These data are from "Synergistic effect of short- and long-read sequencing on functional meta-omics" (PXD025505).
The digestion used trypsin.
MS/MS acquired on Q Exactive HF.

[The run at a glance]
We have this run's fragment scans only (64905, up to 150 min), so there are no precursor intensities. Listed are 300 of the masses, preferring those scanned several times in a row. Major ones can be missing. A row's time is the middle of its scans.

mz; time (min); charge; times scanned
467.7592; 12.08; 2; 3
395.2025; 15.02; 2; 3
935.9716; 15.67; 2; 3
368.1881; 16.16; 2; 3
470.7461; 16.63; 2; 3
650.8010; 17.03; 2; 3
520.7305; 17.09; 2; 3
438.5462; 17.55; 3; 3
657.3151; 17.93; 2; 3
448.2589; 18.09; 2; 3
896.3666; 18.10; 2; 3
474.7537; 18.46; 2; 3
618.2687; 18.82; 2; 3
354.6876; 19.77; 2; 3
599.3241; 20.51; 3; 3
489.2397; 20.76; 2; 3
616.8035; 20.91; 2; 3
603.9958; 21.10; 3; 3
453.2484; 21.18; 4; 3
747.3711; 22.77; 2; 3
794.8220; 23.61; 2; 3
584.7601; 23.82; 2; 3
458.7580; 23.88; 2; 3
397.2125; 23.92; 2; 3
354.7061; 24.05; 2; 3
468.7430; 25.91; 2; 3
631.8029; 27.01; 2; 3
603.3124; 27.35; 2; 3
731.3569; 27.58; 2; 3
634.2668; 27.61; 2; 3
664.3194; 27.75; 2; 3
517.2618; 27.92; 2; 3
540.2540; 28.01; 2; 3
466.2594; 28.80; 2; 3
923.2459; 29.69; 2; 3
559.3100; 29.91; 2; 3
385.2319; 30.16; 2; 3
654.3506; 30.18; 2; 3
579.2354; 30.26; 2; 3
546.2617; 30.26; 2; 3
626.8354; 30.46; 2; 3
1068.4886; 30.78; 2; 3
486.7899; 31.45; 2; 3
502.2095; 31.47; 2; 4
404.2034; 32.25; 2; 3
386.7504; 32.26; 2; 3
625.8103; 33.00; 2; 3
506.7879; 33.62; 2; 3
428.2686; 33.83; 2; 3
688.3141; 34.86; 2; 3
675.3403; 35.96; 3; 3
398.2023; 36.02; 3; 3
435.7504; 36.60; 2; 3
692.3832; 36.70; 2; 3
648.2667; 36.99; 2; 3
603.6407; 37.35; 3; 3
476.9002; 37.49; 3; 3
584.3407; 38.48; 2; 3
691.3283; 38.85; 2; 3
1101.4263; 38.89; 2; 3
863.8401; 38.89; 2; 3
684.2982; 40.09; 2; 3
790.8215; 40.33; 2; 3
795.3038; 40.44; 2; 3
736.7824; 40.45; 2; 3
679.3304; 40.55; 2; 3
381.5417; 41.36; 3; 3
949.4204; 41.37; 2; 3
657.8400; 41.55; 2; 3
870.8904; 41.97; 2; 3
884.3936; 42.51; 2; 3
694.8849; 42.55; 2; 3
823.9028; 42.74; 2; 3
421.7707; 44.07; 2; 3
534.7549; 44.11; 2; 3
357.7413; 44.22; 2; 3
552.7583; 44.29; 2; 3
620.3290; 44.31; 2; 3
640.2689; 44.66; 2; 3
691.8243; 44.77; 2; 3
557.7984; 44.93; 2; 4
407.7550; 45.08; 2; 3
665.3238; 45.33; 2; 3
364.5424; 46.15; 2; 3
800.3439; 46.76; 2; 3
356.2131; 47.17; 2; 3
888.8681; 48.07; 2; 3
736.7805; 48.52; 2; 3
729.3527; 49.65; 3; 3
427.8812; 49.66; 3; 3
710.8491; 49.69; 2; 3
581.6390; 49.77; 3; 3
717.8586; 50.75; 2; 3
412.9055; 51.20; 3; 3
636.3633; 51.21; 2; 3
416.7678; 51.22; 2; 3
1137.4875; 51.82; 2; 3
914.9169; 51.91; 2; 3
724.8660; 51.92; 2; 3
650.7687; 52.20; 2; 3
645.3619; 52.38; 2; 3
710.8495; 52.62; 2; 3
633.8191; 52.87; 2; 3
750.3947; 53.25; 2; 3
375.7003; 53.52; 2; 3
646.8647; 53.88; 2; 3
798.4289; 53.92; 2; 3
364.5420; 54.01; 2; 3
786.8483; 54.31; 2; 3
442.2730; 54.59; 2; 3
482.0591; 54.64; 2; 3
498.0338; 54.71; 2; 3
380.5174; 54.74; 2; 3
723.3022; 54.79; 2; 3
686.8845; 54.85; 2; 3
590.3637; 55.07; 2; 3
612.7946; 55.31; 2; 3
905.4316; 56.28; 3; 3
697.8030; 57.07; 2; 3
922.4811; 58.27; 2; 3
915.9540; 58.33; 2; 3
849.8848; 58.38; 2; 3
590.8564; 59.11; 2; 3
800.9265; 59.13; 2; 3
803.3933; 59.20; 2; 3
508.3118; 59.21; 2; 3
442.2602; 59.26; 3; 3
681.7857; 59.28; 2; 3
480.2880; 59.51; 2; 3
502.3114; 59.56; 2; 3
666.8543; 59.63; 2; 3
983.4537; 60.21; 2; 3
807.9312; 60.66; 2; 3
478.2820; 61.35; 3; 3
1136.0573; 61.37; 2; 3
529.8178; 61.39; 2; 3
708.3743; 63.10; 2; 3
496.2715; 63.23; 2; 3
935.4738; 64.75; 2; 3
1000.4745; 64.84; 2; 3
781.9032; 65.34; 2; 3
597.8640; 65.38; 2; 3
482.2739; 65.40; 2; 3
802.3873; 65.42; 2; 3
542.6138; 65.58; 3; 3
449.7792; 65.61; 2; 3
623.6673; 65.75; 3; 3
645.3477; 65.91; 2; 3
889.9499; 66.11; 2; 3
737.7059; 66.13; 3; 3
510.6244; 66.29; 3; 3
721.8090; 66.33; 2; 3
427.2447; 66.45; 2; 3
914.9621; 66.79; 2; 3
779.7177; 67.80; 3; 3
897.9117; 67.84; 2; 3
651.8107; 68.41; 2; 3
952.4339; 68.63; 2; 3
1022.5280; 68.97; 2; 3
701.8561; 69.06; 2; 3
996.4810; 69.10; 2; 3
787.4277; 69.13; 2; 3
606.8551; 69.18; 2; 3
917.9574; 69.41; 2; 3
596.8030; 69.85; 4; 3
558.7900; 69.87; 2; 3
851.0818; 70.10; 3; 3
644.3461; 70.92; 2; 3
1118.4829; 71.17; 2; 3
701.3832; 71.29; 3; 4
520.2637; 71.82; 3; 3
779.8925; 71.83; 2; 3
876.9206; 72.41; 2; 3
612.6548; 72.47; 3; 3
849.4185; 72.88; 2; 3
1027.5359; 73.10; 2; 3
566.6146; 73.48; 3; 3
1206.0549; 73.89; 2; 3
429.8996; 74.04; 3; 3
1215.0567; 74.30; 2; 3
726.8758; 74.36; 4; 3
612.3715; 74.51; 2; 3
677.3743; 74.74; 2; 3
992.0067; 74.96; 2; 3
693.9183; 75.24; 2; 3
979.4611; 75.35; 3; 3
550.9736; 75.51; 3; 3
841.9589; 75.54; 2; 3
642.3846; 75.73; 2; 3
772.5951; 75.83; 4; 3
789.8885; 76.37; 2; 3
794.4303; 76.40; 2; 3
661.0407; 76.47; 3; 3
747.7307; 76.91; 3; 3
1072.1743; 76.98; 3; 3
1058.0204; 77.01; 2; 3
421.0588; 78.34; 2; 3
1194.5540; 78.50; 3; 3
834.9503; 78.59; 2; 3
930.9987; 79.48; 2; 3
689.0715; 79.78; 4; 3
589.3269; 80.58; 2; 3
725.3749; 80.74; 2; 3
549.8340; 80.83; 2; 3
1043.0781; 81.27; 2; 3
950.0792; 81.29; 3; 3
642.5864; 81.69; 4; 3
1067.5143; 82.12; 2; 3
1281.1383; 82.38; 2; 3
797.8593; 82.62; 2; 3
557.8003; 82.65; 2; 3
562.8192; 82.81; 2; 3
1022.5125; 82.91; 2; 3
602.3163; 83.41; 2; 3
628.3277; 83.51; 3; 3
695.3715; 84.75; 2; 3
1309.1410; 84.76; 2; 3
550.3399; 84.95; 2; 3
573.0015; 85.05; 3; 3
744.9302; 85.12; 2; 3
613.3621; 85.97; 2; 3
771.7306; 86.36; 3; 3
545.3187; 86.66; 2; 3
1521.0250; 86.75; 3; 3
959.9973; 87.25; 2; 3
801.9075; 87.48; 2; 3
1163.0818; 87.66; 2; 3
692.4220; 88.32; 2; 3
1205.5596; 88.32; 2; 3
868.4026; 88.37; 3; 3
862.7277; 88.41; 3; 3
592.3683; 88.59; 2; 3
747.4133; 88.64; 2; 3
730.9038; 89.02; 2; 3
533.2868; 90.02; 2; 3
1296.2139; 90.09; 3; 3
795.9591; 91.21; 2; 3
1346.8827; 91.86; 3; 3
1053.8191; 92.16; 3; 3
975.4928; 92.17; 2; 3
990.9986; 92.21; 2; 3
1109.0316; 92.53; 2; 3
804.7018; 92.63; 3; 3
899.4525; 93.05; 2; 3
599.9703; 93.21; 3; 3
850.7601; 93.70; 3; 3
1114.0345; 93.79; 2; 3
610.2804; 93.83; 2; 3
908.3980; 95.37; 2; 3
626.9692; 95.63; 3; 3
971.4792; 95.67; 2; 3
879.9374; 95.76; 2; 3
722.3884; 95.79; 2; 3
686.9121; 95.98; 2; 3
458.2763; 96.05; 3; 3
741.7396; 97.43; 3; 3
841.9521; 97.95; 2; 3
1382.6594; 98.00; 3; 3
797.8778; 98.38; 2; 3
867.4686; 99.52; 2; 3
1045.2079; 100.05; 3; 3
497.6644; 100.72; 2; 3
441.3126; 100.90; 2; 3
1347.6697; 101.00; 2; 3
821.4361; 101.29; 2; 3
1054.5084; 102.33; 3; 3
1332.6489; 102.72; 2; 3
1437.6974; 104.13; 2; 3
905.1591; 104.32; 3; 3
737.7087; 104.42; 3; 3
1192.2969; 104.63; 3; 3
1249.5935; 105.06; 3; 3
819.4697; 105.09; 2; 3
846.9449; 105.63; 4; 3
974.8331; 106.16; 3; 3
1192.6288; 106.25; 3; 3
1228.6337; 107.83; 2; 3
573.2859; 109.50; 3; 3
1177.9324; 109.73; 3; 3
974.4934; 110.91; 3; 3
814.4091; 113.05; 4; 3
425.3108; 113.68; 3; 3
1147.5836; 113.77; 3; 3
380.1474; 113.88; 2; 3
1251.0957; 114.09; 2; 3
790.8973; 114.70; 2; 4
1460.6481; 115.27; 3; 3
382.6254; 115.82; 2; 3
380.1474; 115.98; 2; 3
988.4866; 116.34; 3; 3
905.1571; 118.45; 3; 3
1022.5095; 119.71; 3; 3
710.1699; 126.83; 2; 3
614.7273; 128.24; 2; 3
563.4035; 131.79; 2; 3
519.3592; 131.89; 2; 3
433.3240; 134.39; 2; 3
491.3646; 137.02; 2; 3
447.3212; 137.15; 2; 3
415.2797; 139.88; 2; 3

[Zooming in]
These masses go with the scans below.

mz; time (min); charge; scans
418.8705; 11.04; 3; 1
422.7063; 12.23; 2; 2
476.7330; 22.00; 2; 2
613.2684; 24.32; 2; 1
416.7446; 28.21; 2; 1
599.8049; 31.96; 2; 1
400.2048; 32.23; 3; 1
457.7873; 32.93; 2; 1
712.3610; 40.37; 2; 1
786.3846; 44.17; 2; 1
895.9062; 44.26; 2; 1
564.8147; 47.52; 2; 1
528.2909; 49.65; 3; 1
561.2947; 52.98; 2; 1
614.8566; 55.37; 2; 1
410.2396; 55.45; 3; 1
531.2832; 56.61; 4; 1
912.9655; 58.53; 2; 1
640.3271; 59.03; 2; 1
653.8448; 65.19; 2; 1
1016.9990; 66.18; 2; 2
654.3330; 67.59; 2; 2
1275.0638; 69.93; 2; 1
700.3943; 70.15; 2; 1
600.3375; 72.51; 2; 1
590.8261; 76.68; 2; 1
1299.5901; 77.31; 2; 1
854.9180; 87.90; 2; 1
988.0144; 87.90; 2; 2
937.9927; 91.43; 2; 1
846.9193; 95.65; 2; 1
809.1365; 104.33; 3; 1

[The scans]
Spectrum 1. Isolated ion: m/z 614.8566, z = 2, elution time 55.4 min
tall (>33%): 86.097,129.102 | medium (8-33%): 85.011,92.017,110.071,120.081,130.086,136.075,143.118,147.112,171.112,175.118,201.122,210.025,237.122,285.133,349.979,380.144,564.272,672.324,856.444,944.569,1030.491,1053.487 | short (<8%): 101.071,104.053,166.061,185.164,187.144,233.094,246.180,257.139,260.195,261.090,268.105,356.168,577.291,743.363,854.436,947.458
Fragment ions:
| m/z | ion |
|---|---|
| 147.112 | y1 +K |
| 260.195 | y2 +L |
| 944.569 | y9 |
| 285.133 | b2 +FH |
| 356.168 | b3 +A |
| 856.444 | b8 |
| 129.102 | y1-H2O |
| 130.086 | y1-NH3 |
| 257.139 | a2 |
| 201.122 | int. LS |
| 86.097 | imm. L/I |
| 110.071 | imm. H |
| 120.081 | imm. F |
Proposed sequence: FHASVNLSILK
Confidence: firm, 99%

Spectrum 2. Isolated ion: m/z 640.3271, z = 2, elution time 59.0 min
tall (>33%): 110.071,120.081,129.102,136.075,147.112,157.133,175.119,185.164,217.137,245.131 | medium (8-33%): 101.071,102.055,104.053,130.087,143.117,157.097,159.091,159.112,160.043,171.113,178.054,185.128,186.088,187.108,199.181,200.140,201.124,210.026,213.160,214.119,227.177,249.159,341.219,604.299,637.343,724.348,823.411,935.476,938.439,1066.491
Fragment ions:
| m/z | ion |
|---|---|
| 175.119 | y1 +R |
| 637.343 | y4 +WIY |
| 823.411 | y6 +AD |
| 938.439 | y7 +D |
| 1066.491 | y8 +Q |
| 213.160 | b2 +IV |
| 341.219 | b3 +Q |
| 185.164 | a2 |
| 101.071 | imm. Q |
| 136.075 | imm. Y |
| 159.091 | imm. W |
Proposed sequence: IVQDADWIYR at M+1
Confidence: firm, 99%

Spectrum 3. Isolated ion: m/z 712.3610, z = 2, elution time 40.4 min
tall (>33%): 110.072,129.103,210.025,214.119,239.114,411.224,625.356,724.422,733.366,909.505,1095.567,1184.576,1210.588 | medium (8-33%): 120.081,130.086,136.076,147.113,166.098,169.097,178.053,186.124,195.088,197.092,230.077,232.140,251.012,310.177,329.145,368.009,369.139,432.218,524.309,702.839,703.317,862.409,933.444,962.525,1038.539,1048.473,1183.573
Fragment ions:
| m/z | ion |
|---|---|
| 147.113 | y1 +K |
| 310.177 | y2 +Y |
| 411.224 | y3 +T |
| 524.309 | y4 +L |
| 625.356 | y5 +T |
| 724.422 | y6 +V |
| 909.505 | y8 +GQ |
| 1038.539 | y9 +E |
| 1095.567 | y10 +G |
| 1210.588 | y11 +D |
| 214.119 | b2 +VN |
| 329.145 | b3 +D |
| 129.103 | y1-H2O |
| 130.086 | y1-NH3 |
| 197.092 | b2-NH3 |
| 369.139 | b4-NH3 |
| 186.124 | a2 |
| 230.077 | int. ND |
| 136.076 | imm. Y |
Proposed sequence: VNDGEGQVTLTYK
Confidence: good, 90%

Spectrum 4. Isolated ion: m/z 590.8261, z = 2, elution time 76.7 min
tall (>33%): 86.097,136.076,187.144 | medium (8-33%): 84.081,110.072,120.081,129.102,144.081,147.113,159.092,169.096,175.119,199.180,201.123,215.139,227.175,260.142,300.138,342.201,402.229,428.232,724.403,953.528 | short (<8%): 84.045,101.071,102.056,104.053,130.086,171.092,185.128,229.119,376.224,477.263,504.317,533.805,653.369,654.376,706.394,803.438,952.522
Fragment ions:
| m/z | ion |
|---|---|
| 376.224 | y3 +PLF |
| 504.317 | y4 +K |
| 706.394 | y6 +AM |
| 803.438 | y7 +P |
| 402.229 | y7^2+ |
| 215.139 | b2 +TL |
| 187.144 | a2 |
| 169.096 | int. PA |
| 260.142 | int. MK |
| 300.138 | int. PAM |
| 428.232 | int. PAMK |
| 84.081 | imm. K-NH3 |
| 86.097 | imm. L/I |
| 104.053 | imm. M |
| 120.081 | imm. F |
| 136.076 | imm. Y |
Proposed sequence: TLYPAMKPLF
Confidence: firm, 98%

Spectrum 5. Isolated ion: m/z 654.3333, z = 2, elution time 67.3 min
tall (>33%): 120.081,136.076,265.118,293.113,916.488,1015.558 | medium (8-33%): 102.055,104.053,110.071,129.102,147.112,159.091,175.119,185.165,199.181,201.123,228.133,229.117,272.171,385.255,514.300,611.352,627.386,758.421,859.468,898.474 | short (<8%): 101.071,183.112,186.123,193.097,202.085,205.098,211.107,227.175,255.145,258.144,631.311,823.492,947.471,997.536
Fragment ions:
| m/z | ion |
|---|---|
| 175.119 | y1 +R |
| 272.171 | y2 +P |
| 385.255 | y3 +I |
| 514.300 | y4 +E |
| 627.386 | y5 +I |
| 758.421 | y6 +M |
| 859.468 | y7 +T |
| 916.488 | y8 +G |
| 1015.558 | y9 +V |
| 293.113 | b2 +YQ(+0.98) |
| 255.145 | y2-NH3 |
| 898.474 | y8-H2O |
| 265.118 | a2 |
| 201.123 | int. Q(+0.98)V-CO |
| 229.117 | int. Q(+0.98)V |
| 258.144 | int. VGT |
| 102.055 | imm. E |
| 104.053 | imm. M |
| 136.076 | imm. Y |
Proposed sequence: YQ(+0.98)VGTMIEIPR
Confidence: firm, 98%

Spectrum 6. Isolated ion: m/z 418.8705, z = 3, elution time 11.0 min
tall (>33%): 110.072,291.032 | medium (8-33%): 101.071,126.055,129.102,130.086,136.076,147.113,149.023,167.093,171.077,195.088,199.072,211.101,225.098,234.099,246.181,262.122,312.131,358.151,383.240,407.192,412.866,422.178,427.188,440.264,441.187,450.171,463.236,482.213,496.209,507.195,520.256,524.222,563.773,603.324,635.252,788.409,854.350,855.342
Fragment ions:
| m/z | ion |
|---|---|
| 147.113 | y1 +K |
| 246.181 | y2 +V |
| 383.240 | y3 +H |
| 440.264 | y4 +G |
| 603.324 | y5 +Y |
| 788.409 | y7 +GQ |
| 463.236 | y8^2+ +H |
| 520.256 | y10^2+ +GG |
| 563.773 | y11^2+ +S |
| 524.222 | b6 |
| 129.102 | y1-H2O |
| 130.086 | y1-NH3 |
| 199.072 | b2-NH3 |
| 312.131 | b4-H2O |
| 450.171 | b5-NH3 |
| 225.098 | b5-H2O^2+ |
| 507.195 | b6-NH3 |
| 635.252 | b7-NH3 |
| 854.350 | b9-H2O |
| 855.342 | b9-NH3 |
| 496.209 | b10-H2O^2+ |
| 101.071 | a1 |
| 412.866 | precursor-H2O^3+ |
| 167.093 | int. GH-CO |
| 195.088 | int. GH |
| 358.151 | int. YGH |
| 110.072 | imm. H |
| 136.076 | imm. Y |
Proposed sequence: QSGGHGQYGHVK
Confidence: firm, 99%

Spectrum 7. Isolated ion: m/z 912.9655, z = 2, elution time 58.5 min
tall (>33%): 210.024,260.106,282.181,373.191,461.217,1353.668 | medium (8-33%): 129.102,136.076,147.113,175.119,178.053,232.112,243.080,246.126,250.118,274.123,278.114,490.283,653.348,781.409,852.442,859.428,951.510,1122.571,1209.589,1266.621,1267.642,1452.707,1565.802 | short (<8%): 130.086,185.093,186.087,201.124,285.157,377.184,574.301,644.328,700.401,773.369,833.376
Fragment ions:
| m/z | ion |
|---|---|
| 147.113 | y1 +K |
| 490.283 | y4 +TIE |
| 653.348 | y5 +Y |
| 781.409 | y6 +Q |
| 852.442 | y7 +A |
| 951.510 | y8 +V |
| 1122.571 | y10 +GN |
| 1209.589 | y11 +S |
| 1266.621 | y12 +G |
| 1353.668 | y13 +S |
| 1452.707 | y14 +V |
| 1565.802 | y15 +L |
| 260.106 | b2 +VC(+57.02) |
| 373.191 | b3 +L |
| 129.102 | y1-H2O |
| 130.086 | y1-NH3 |
| 232.112 | a2 |
| 136.076 | imm. Y |
Proposed sequence: VC(+57.02)LVSGSGNVAQYTIEK
Confidence: firm, 99%

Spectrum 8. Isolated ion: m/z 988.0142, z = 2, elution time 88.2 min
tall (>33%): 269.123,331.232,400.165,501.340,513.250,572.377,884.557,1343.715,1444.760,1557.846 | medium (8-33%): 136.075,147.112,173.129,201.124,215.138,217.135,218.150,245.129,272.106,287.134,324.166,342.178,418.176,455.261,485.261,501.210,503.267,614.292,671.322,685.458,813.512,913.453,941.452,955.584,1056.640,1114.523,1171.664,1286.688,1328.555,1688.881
Fragment ions:
| m/z | ion |
|---|---|
| 147.112 | y1 +K |
| 218.150 | y2 +A |
| 331.232 | y3 +L |
| 501.340 | y5 +GI |
| 572.377 | y6 +A |
| 685.458 | y7 +L |
| 813.512 | y8 +Q |
| 884.557 | y9 +A |
| 955.584 | y10 +A |
| 1056.640 | y11 +T |
| 1171.664 | y12 +D |
| 1286.688 | y13 +D |
| 1343.715 | y14 +G |
| 1444.760 | y15 +T |
| 1557.846 | y16 +L |
| 1688.881 | y17 +M |
| 287.134 | b4 |
| 418.176 | b5 +M |
| 201.124 | y2-NH3 |
| 269.123 | b4-H2O |
| 400.165 | b5-H2O |
| 513.250 | b6-H2O |
| 614.292 | b7-H2O |
| 671.322 | b8-H2O |
| 215.138 | int. LT |
| 217.135 | int. ML-CO |
| 245.129 | int. ML |
Proposed sequence: GAGTMLTGDDTAAQLAGILAK
Confidence: firm, 99%

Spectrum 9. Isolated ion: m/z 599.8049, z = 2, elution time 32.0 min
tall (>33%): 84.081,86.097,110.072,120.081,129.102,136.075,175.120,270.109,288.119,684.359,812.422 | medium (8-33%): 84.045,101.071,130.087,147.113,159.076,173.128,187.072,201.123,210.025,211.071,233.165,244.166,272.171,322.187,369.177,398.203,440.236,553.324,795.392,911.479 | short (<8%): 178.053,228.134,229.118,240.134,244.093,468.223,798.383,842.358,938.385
Fragment ions:
| m/z | ion |
|---|---|
| 175.120 | y1 +R |
| 440.236 | y4 +GHA |
| 553.324 | y5 +L |
| 684.359 | y6 +M |
| 812.422 | y7 +Q |
| 911.479 | y8 +V |
| 187.072 | b2 +DA |
| 288.119 | b3 +T |
| 795.392 | y7-NH3 |
| 398.203 | y7-NH3^2+ |
| 270.109 | b3-H2O |
| 369.177 | b4-H2O |
| 798.383 | b8-H2O |
| 468.223 | b9-H2O^2+ |
| 159.076 | a2 |
| 173.128 | int. TV-CO |
| 201.123 | int. TV |
| 228.134 | int. VQ |
| 84.045 | imm. Q-NH3 |
| 86.097 | imm. L/I |
| 101.071 | imm. Q |
| 110.072 | imm. H |
Proposed sequence: DATVQMLGHAR
Confidence: firm, 99%

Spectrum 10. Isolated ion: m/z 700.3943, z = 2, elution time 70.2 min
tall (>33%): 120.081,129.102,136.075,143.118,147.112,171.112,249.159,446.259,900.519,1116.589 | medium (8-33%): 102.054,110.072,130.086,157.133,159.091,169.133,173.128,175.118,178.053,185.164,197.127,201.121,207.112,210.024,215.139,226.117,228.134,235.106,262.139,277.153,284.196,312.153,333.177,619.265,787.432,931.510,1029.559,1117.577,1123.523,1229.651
Fragment ions:
| m/z | ion |
|---|---|
| 147.112 | y1 +K |
| 262.139 | y2 +D |
| 333.177 | y3 +A |
| 446.259 | y4 +I |
| 787.432 | y7 +NNI |
| 900.519 | y8 +L |
| 1029.559 | y9 +E |
| 1116.589 | y10 +S |
| 171.112 | b2 +VA |
| 284.196 | b3 +I |
| 129.102 | y1-H2O |
| 130.086 | y1-NH3 |
| 143.118 | a2 |
| 102.054 | imm. E |
Proposed sequence: VAISELNNIIADK
Confidence: firm, 99%

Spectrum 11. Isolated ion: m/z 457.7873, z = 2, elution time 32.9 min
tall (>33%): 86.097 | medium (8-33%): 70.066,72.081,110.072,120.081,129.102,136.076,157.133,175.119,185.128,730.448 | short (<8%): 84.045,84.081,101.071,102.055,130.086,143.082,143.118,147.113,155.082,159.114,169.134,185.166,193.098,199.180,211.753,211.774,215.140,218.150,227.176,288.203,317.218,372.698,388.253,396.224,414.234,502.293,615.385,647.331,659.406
Fragment ions:
| m/z | ion |
|---|---|
| 147.113 | y1 +K |
| 218.150 | y2 +A |
| 317.218 | y3 +V |
| 388.253 | y4 +A |
| 659.406 | y7 +GTL |
| 730.448 | y8 +A |
| 185.128 | b2 +LA |
| 414.234 | b5 +AGT |
| 129.102 | y1-H2O |
| 130.086 | y1-NH3 |
| 396.224 | b5-H2O |
| 157.133 | a2 |
| 143.082 | int. AA |
| 215.140 | int. TL |
| 72.081 | imm. V |
| 84.081 | imm. K-NH3 |
| 86.097 | imm. L/I |
Proposed sequence: LAAGTLAVAK
Confidence: firm, 99%

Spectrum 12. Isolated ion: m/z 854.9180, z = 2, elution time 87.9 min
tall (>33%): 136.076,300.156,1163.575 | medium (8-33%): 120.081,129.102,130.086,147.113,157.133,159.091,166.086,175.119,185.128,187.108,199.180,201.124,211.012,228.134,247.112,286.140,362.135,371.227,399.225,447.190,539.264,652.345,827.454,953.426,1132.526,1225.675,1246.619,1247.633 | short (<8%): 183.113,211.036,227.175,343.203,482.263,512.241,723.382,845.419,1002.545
Fragment ions:
| m/z | ion |
|---|---|
| 147.113 | y1 +K |
| 539.264 | y4 +NFM |
| 652.345 | y5 +I |
| 723.382 | y6 +A |
| 953.426 | y8 +DD |
| 1163.575 | y10 +PI |
| 185.128 | b2 +LA |
| 300.156 | b3 +D |
| 399.225 | b4 +V |
| 129.102 | y1-H2O |
| 130.086 | y1-NH3 |
| 1246.619 | y11-CH4SO |
| 482.263 | b5-CH4SO |
| 157.133 | a2 |
| 371.227 | a4 |
| 228.134 | int. IN |
| 247.112 | int. VM(+15.99) |
| 286.140 | int. ADV |
| 362.135 | int. DVM(+15.99) |
| 120.081 | imm. F |
Proposed sequence: LADVM(+15.99)PIDDAINFMK
Confidence: firm, 99%

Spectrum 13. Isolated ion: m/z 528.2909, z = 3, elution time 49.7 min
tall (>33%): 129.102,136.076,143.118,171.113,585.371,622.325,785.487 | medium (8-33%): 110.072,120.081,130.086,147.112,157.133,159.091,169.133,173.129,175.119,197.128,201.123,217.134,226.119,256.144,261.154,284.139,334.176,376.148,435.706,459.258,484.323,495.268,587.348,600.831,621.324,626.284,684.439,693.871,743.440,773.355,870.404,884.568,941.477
Fragment ions:
| m/z | ion |
|---|---|
| 147.112 | y1 +K |
| 261.154 | y2 +N |
| 587.348 | y5 +VQV |
| 743.440 | y7 +GV |
| 600.831 | y11^2+ |
| 693.871 | y12^2+ +W |
| 495.268 | y13^3+ +P |
| 197.128 | b2 +VP |
| 129.102 | y1-H2O |
| 130.086 | y1-NH3 |
| 169.133 | a2 |
| 159.091 | imm. W |
Proposed sequence: VPWVDDKGVVQVNK
Confidence: good, 90%

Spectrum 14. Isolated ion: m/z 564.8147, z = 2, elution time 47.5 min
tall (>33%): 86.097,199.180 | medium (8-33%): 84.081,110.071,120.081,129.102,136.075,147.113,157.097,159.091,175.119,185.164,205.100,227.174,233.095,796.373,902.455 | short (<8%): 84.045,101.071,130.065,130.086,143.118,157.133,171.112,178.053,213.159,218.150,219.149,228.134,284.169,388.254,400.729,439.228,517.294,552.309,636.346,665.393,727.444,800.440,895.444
Fragment ions:
| m/z | ion |
|---|---|
| 147.113 | y1 +K |
| 218.150 | y2 +A |
| 388.254 | y4 +GI |
| 517.294 | y5 +E |
| 902.455 | y9 |
| 227.174 | b2 +LL |
| 129.102 | y1-H2O |
| 130.086 | y1-NH3 |
| 199.180 | a2 |
| 143.118 | int. LG-CO |
| 171.112 | int. LG |
| 84.045 | imm. E-H2O |
| 84.081 | imm. K-NH3 |
| 86.097 | imm. L/I |
Proposed sequence: LLGDNVEGIAK
Confidence: firm, 99%

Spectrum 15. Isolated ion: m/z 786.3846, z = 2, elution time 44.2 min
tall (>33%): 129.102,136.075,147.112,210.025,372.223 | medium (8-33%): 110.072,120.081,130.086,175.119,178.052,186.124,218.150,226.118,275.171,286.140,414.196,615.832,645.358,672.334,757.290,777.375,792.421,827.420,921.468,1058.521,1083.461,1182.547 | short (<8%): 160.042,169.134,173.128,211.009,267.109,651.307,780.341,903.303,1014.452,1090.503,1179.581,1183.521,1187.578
Fragment ions:
| m/z | ion |
|---|---|
| 147.112 | y1 +K |
| 218.150 | y2 +A |
| 275.171 | y3 +G |
| 372.223 | y4 +P |
| 645.358 | y7 +SSV |
| 792.421 | y8 +F |
| 921.468 | y9 +E |
| 1058.521 | y10 +H |
| 1187.578 | y11 +E |
| 672.334 | y13^2+ +GV |
| 286.140 | b3 +IDG |
| 651.307 | b6 +VEH |
| 780.341 | b7 +E |
| 1014.452 | b9 +FS |
| 129.102 | y1-H2O |
| 130.086 | y1-NH3 |
| 1083.461 | b10-H2O |
| 1182.547 | b11-H2O |
| 777.375 | precursor-H2O^2+ |
| 226.118 | int. PGA |
| 267.109 | int. EH |
| 110.072 | imm. H |
| 120.081 | imm. F |
Proposed sequence: IDGVEHEFSSVPGAK
Confidence: good, 90%

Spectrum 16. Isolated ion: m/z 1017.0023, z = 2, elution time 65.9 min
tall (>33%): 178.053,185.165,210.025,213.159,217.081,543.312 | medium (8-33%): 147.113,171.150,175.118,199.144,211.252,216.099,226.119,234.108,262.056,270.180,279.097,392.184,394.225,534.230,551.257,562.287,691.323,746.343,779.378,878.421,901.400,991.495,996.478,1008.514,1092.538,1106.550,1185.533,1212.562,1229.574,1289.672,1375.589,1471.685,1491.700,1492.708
Fragment ions: nothing assigned
Proposed sequence: unknown

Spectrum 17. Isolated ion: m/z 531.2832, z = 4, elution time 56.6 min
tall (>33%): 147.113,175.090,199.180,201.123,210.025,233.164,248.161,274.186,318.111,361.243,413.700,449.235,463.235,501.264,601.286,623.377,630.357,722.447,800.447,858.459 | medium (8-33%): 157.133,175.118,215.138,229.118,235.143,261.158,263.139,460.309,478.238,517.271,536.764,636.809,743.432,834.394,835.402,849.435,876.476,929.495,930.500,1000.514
Fragment ions:
| m/z | ion |
|---|---|
| 147.113 | y1 +K |
| 248.161 | y2 +T |
| 361.243 | y3 +L |
| 460.309 | y4 +V |
| 623.377 | y5 +Y |
| 722.447 | y6 +V |
| 478.238 | b5 |
| 413.700 | b8^2+ +PHN |
| 463.235 | b9^2+ +V |
| 536.764 | b10^2+ +F |
| 601.286 | b11^2+ +E |
| 636.809 | b12^2+ +A |
Proposed sequence: PGSVHPHNVFEAQVYVLTK
Confidence: firm, 99%

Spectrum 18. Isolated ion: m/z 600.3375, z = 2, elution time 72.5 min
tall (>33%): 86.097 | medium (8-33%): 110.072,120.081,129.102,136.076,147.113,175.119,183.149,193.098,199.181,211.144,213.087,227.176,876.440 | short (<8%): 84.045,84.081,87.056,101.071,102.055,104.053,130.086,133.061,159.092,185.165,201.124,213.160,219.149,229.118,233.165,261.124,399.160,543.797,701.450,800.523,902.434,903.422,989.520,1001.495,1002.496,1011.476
Fragment ions:
| m/z | ion |
|---|---|
| 147.113 | y1 +K |
| 876.440 | y7 |
| 989.520 | y8 +L |
| 543.797 | y9^2+ +P |
| 211.144 | b2 +LP |
| 129.102 | y1-H2O |
| 130.086 | y1-NH3 |
| 183.149 | a2 |
| 84.045 | imm. E-H2O |
| 84.081 | imm. K-NH3 |
| 86.097 | imm. L/I |
| 102.055 | imm. E |
| 159.092 | imm. W |
Proposed sequence: LPLTEWEALK
Confidence: good, 90%

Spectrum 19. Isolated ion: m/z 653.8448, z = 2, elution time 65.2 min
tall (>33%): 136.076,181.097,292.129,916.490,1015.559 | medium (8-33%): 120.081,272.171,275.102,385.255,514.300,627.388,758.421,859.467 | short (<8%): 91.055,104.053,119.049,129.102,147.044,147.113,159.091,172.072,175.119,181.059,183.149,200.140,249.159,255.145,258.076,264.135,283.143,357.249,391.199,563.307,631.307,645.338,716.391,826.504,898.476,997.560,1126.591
Relative to scan 5, this peptide measures about 0.98 Da lighter. Shared peaks include scan 5's y1, y2, y3, y4, y6, y7, y8 and y9. Moved by the same mass: that scan's b2 to 292.129.
Fragment ions:
| m/z | ion |
|---|---|
| 175.119 | y1 +R |
| 272.171 | y2 +P |
| 385.255 | y3 +I |
| 514.300 | y4 +E |
| 758.421 | y6 +MI |
| 859.467 | y7 +T |
| 916.490 | y8 +G |
| 1015.559 | y9 +V |
| 292.129 | b2 +YQ |
| 391.199 | b3 +V |
| 255.145 | y2-NH3 |
| 898.476 | y8-H2O |
| 1126.591 | y10-NH3 |
| 563.307 | y10-H2O^2+ |
| 275.102 | b2-NH3 |
| 264.135 | a2 |
| 104.053 | imm. M |
| 136.076 | imm. Y |
Proposed sequence: YQVGTMIEIPR
Confidence: firm, 99%

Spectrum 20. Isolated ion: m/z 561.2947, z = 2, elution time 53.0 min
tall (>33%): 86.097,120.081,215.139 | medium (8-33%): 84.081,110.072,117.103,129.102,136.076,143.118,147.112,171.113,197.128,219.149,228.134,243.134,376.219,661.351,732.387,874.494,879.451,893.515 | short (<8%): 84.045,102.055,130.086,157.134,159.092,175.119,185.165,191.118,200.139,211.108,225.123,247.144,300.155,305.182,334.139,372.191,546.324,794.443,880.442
Fragment ions:
| m/z | ion |
|---|---|
| 147.112 | y1 +K |
| 305.182 | y3 +SA |
| 376.219 | y4 +A |
| 546.324 | y6 +AV |
| 661.351 | y7 +D |
| 732.387 | y8 +A |
| 879.451 | y9 +F |
| 243.134 | b2 +EL |
| 129.102 | y1-H2O |
| 130.086 | y1-NH3 |
| 200.139 | y2-H2O |
| 225.123 | b2-H2O |
| 372.191 | b3-H2O |
| 102.055 | a1 |
| 215.139 | a2 |
| 143.118 | int. AV-CO |
| 171.113 | int. AV |
| 334.139 | int. FAD |
| 84.045 | imm. E-H2O |
| 84.081 | imm. K-NH3 |
| 86.097 | imm. L/I |
| 120.081 | imm. F |
Proposed sequence: ELFADAVASAK
Confidence: firm, 99%

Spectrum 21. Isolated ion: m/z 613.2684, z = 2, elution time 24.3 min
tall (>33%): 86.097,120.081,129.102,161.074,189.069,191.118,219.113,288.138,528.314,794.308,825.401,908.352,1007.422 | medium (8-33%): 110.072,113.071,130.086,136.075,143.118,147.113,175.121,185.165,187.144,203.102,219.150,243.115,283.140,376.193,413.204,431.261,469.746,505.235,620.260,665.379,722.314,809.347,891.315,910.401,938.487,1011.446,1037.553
Fragment ions:
| m/z | ion |
|---|---|
| 175.121 | y1 +R |
| 376.193 | y3 +NS |
| 505.235 | y4 +E |
| 620.260 | y5 +D |
| 794.308 | y6 +C(+71.04) |
| 908.352 | y7 +N |
| 1007.422 | y8 +V |
| 219.113 | b2 +AF |
| 191.118 | a2 |
| 120.081 | imm. F |
Proposed sequence: AFVNC(+71.04)DENSR
Confidence: good, 90%

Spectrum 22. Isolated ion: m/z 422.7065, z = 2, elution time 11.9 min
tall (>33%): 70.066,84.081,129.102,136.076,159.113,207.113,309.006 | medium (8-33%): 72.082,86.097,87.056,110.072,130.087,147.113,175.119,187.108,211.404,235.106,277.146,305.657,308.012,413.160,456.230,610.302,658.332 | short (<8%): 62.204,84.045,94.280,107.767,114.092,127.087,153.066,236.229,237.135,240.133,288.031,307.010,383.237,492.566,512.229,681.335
Fragment ions:
| m/z | ion |
|---|---|
| 175.119 | y1 +R |
| 456.230 | y4 +GSH |
| 277.146 | y5^2+ +P |
| 610.302 | y6 +G |
| 305.657 | y6^2+ |
| 681.335 | y7 +A |
| 235.106 | b2 +YA |
| 207.113 | a2 |
| 70.066 | imm. P |
| 110.072 | imm. H |
| 136.076 | imm. Y |
Proposed sequence: YAGPGSHR
Confidence: good, 85%

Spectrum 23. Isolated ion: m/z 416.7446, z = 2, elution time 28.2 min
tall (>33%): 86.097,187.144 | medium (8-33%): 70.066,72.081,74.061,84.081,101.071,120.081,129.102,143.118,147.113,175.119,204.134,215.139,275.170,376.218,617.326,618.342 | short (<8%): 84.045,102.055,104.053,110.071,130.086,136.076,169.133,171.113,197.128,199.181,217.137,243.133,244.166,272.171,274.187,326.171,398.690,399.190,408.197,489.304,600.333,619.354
Fragment ions:
| m/z | ion |
|---|---|
| 147.113 | y1 +K |
| 204.134 | y2 +G |
| 275.170 | y3 +A |
| 376.218 | y4 +T |
| 489.304 | y5 +L |
| 618.342 | y6 +E |
| 215.139 | b2 +TL |
| 129.102 | y1-H2O |
| 130.086 | y1-NH3 |
| 600.333 | y6-H2O |
| 197.128 | b2-H2O |
| 326.171 | b3-H2O |
| 74.061 | a1 |
| 187.144 | a2 |
| 243.133 | int. LE |
| 84.045 | imm. E-H2O |
| 84.081 | imm. K-NH3 |
| 86.097 | imm. L/I |
| 102.055 | imm. E |
Proposed sequence: TLELTAGK
Confidence: good, 95%

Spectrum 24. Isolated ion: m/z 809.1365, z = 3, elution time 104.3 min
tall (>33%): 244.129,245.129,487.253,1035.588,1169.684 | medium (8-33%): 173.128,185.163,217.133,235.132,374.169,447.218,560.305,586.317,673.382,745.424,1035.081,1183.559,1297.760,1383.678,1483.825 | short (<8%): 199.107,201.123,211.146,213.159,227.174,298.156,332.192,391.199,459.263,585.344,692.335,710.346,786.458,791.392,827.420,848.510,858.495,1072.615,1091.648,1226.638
Fragment ions:
| m/z | ion |
|---|---|
| 745.424 | y6 |
| 858.495 | y7 +I |
| 1072.615 | y9 +TL |
| 1169.684 | y10 +P |
| 585.344 | y10^2+ |
| 1297.760 | y11 +K |
| 848.510 | y14^2+ +LVW |
| 1035.081 | y17^2+ +PFE |
| 1091.648 | y18^2+ +L |
| 244.129 | b3 +SGV |
| 374.169 | int. PFE |
| 487.253 | int. LPFE |
| 586.317 | int. PFELV |
| 1035.588 | y17^2+ iso1 |
Proposed sequence: SGVLPFELVWKPTLITNELIR
Confidence: good, 90%

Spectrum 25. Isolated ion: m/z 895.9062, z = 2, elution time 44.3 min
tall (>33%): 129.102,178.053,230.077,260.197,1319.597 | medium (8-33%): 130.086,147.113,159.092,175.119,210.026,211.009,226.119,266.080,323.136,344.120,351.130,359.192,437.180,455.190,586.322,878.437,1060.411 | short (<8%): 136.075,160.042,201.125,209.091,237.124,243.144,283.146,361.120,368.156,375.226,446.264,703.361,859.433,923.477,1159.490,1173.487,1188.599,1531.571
Fragment ions:
| m/z | ion |
|---|---|
| 147.113 | y1 +K |
| 260.197 | y2 +L |
| 375.226 | y3 +D |
| 446.264 | y4 +A |
| 1319.597 | y11 |
| 230.077 | b2 +ND |
| 344.120 | b3 +N |
| 129.102 | y1-H2O |
| 130.086 | y1-NH3 |
| 455.190 | b4-NH3 |
| 243.144 | int. NK |
| 159.092 | imm. W |
Proposed sequence: NDNKPC(+57.02)TEEAWADLK
Confidence: firm, 99%

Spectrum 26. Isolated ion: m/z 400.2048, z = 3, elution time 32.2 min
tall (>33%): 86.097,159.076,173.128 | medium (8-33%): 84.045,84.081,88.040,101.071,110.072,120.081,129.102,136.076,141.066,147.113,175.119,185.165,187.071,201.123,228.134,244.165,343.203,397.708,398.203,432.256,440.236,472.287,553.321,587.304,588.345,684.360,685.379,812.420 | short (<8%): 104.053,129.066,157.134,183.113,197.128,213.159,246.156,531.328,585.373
The same neutral mass as scan 9, at another charge and at about the same time. Recurring here: that scan's b2, y1, y4, y5, y6 and y7.
Fragment ions:
| m/z | ion |
|---|---|
| 175.119 | y1 +R |
| 246.156 | y2 +A |
| 440.236 | y4 +GH |
| 553.321 | y5 +L |
| 684.360 | y6 +M |
| 812.420 | y7 +Q |
| 187.071 | b2 +DA |
| 398.203 | y7-NH3^2+ |
| 88.040 | a1 |
| 159.076 | a2 |
| 173.128 | int. TV-CO |
| 183.113 | int. TV-H2O |
| 201.123 | int. TV |
| 228.134 | int. VQ |
| 84.045 | imm. Q-NH3 |
| 86.097 | imm. L/I |
| 101.071 | imm. Q |
| 104.053 | imm. M |
| 110.072 | imm. H |
Proposed sequence: DATVQMLGHAR
Confidence: firm, 99%

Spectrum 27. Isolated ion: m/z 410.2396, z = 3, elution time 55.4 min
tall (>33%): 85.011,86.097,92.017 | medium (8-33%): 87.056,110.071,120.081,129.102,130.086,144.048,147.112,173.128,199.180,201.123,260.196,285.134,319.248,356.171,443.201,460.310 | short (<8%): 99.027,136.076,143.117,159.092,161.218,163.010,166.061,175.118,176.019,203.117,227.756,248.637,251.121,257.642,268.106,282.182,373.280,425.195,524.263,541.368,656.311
Same neutral mass as scan 1, in a different charge state and at about the same time. Recurring here: that scan's b2, b3, y1 and y2.
Fragment ions:
| m/z | ion |
|---|---|
| 147.112 | y1 +K |
| 260.196 | y2 +L |
| 373.280 | y3 +I |
| 460.310 | y4 +S |
| 285.134 | b2 +FH |
| 356.171 | b3 +A |
| 443.201 | b4 +S |
| 656.311 | b6 +VN |
| 129.102 | y1-H2O |
| 130.086 | y1-NH3 |
| 425.195 | b4-H2O |
| 524.263 | b5-H2O |
| 173.128 | int. LS-CO |
| 201.123 | int. LS |
| 86.097 | imm. L/I |
| 87.056 | imm. N |
| 110.071 | imm. H |
| 120.081 | imm. F |
Proposed sequence: FHASVNLSILK
Confidence: firm, 99%

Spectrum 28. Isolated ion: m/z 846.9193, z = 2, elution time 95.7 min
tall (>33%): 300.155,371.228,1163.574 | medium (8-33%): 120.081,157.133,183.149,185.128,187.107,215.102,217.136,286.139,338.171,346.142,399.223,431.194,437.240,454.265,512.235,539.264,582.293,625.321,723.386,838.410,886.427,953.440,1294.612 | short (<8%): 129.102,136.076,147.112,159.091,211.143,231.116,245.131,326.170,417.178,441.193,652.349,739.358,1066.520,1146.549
Relative to scan 12, the neutral mass is about 16.00 Da lighter. The peaks in common include scan 12's b3, b4, y1, y4, y5, y6, y8 and y10.
Fragment ions:
| m/z | ion |
|---|---|
| 147.112 | y1 +K |
| 539.264 | y4 +NFM |
| 652.349 | y5 +I |
| 723.386 | y6 +A |
| 838.410 | y7 +D |
| 953.440 | y8 +D |
| 1066.520 | y9 +I |
| 1163.574 | y10 +P |
| 582.293 | y10^2+ |
| 1294.612 | y11 +M |
| 185.128 | b2 +LA |
| 300.155 | b3 +D |
| 399.223 | b4 +V |
| 129.102 | y1-H2O |
| 1146.549 | y10-NH3 |
| 157.133 | a2 |
| 371.228 | a4 |
| 183.149 | int. PI-CO |
| 187.107 | int. DV-CO |
| 211.143 | int. PI |
| 215.102 | int. DV |
| 231.116 | int. VM |
| 286.139 | int. ADV |
| 326.170 | int. PID |
| 346.142 | int. DVM |
| 417.178 | int. ADVM |
| 512.235 | int. PIDDA |
| 625.321 | int. PIDDAI |
| 120.081 | imm. F |
Proposed sequence: LADVMPIDDAINFMK
Confidence: firm, 99%

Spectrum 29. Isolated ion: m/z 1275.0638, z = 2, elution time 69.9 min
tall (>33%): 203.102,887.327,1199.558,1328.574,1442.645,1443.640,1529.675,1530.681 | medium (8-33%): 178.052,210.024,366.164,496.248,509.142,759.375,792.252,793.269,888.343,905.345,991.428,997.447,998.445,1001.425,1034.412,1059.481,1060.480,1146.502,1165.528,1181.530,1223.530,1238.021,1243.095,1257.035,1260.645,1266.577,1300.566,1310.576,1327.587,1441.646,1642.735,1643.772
Fragment ions: nothing assigned
Proposed sequence: not identified

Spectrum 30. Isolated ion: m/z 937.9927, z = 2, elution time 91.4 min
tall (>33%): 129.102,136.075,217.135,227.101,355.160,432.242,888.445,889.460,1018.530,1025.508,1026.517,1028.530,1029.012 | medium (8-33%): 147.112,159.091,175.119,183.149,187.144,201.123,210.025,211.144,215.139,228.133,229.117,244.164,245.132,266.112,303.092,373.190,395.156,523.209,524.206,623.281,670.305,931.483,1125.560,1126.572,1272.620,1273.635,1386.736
Fragment ions:
| m/z | ion |
|---|---|
| 147.112 | y1 +K |
| 432.242 | y4 +IDG |
| 1018.530 | y10 |
| 245.132 | b2 +MI |
| 373.190 | b4 +AG |
| 129.102 | y1-H2O |
| 217.135 | a2 |
Proposed sequence: MIAGLEEISSGELIIDGK
Confidence: good, 85%

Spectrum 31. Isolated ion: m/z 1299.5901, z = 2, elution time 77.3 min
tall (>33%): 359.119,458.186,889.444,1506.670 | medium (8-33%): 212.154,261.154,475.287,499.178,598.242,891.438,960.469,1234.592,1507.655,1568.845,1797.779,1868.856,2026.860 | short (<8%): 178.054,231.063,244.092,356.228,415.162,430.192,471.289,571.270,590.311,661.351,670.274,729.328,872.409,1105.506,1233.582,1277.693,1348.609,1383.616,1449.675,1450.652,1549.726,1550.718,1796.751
Fragment ions:
| m/z | ion |
|---|---|
| 261.154 | y2 +NK |
| 475.287 | y4 +TL |
| 590.311 | y5 +D |
| 661.351 | y6 +A |
| 889.444 | y8 +PM |
| 960.469 | y9 +A |
| 1233.582 | y11 +C(+57.02)L |
| 1348.609 | y12 +N(+0.98) |
| 1449.675 | y13 +T |
| 1550.718 | y14 +T |
| 1797.779 | y16 +SC(+57.02) |
| 2026.860 | y19 +SAA |
| 231.063 | b2 +DD |
| 359.119 | b3 +Q |
| 458.186 | b4 +V |
| 571.270 | b5 +I |
| 729.328 | b7 +SA |
| 356.228 | y3-H2O |
| 872.409 | y8-NH3 |
| 430.192 | a4 |
| 244.092 | int. DQ |
| 415.162 | int. PMAD |
| 1234.592 | y11 iso1 |
Proposed sequence: DDQVISAASC(+57.02)TTN(+0.98)C(+57.02)LAPMADTLNK at M+1
Confidence: good, 90%

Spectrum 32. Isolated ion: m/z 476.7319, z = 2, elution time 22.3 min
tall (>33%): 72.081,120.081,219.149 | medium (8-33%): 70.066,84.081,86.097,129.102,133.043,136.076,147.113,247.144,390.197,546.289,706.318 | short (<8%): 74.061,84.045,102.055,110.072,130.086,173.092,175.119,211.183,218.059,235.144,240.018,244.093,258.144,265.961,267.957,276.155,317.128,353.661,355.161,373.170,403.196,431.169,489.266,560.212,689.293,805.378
Fragment ions:
| m/z | ion |
|---|---|
| 147.113 | y1 +K |
| 276.155 | y2 +E |
| 390.197 | y3 +N |
| 489.266 | y4 +V |
| 546.289 | y5 +G |
| 706.318 | y6 +C(+57.02) |
| 353.661 | y6^2+ |
| 805.378 | y7 +V |
| 403.196 | y7^2+ |
| 247.144 | b2 +FV |
| 129.102 | y1-H2O |
| 130.086 | y1-NH3 |
| 258.144 | y2-H2O |
| 373.170 | y3-NH3 |
| 689.293 | y6-NH3 |
| 219.149 | a2 |
| 218.059 | int. C(+57.02)G |
| 244.093 | int. NE |
| 317.128 | int. VC(+57.02)G |
| 431.169 | int. C(+57.02)GVN |
| 72.081 | imm. V |
| 84.045 | imm. E-H2O |
| 84.081 | imm. K-NH3 |
| 102.055 | imm. E |
| 120.081 | imm. F |
| 133.043 | imm. C(cam) |
Proposed sequence: FVC(+57.02)GVNEK
Confidence: firm, 99%

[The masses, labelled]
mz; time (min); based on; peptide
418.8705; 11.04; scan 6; QSGGHGQYGHVK
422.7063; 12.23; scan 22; YAGPGSHR
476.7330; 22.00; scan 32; FVC(+57.02)GVNEK
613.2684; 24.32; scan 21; AFVNC(+71.04)DENSR
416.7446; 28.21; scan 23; TLELTAGK
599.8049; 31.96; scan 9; DATVQMLGHAR
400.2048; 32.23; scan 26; DATVQMLGHAR
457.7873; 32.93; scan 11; LAAGTLAVAK
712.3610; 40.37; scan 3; VNDGEGQVTLTYK
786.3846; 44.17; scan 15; IDGVEHEFSSVPGAK
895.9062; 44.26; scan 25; NDNKPC(+57.02)TEEAWADLK
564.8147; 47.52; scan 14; LLGDNVEGIAK
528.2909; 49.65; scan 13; VPWVDDKGVVQVNK
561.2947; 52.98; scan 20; ELFADAVASAK
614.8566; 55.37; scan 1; FHASVNLSILK
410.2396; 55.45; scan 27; FHASVNLSILK
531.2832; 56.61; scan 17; PGSVHPHNVFEAQVYVLTK
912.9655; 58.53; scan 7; VC(+57.02)LVSGSGNVAQYTIEK
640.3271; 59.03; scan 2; IVQDADWIYR at M+1
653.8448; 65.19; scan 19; YQVGTMIEIPR
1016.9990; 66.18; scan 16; no label
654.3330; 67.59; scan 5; YQ(+0.98)VGTMIEIPR
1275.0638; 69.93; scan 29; no label
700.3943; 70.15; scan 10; VAISELNNIIADK
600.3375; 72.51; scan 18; LPLTEWEALK
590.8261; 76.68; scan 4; TLYPAMKPLF
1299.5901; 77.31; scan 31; DDQVISAASC(+57.02)TTN(+0.98)C(+57.02)LAPMADTLNK at M+1
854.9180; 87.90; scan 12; LADVM(+15.99)PIDDAINFMK
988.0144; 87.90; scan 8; GAGTMLTGDDTAAQLAGILAK
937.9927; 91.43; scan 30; MIAGLEEISSGELIIDGK
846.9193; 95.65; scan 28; LADVMPIDDAINFMK
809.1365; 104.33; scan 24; SGVLPFELVWKPTLITNELIR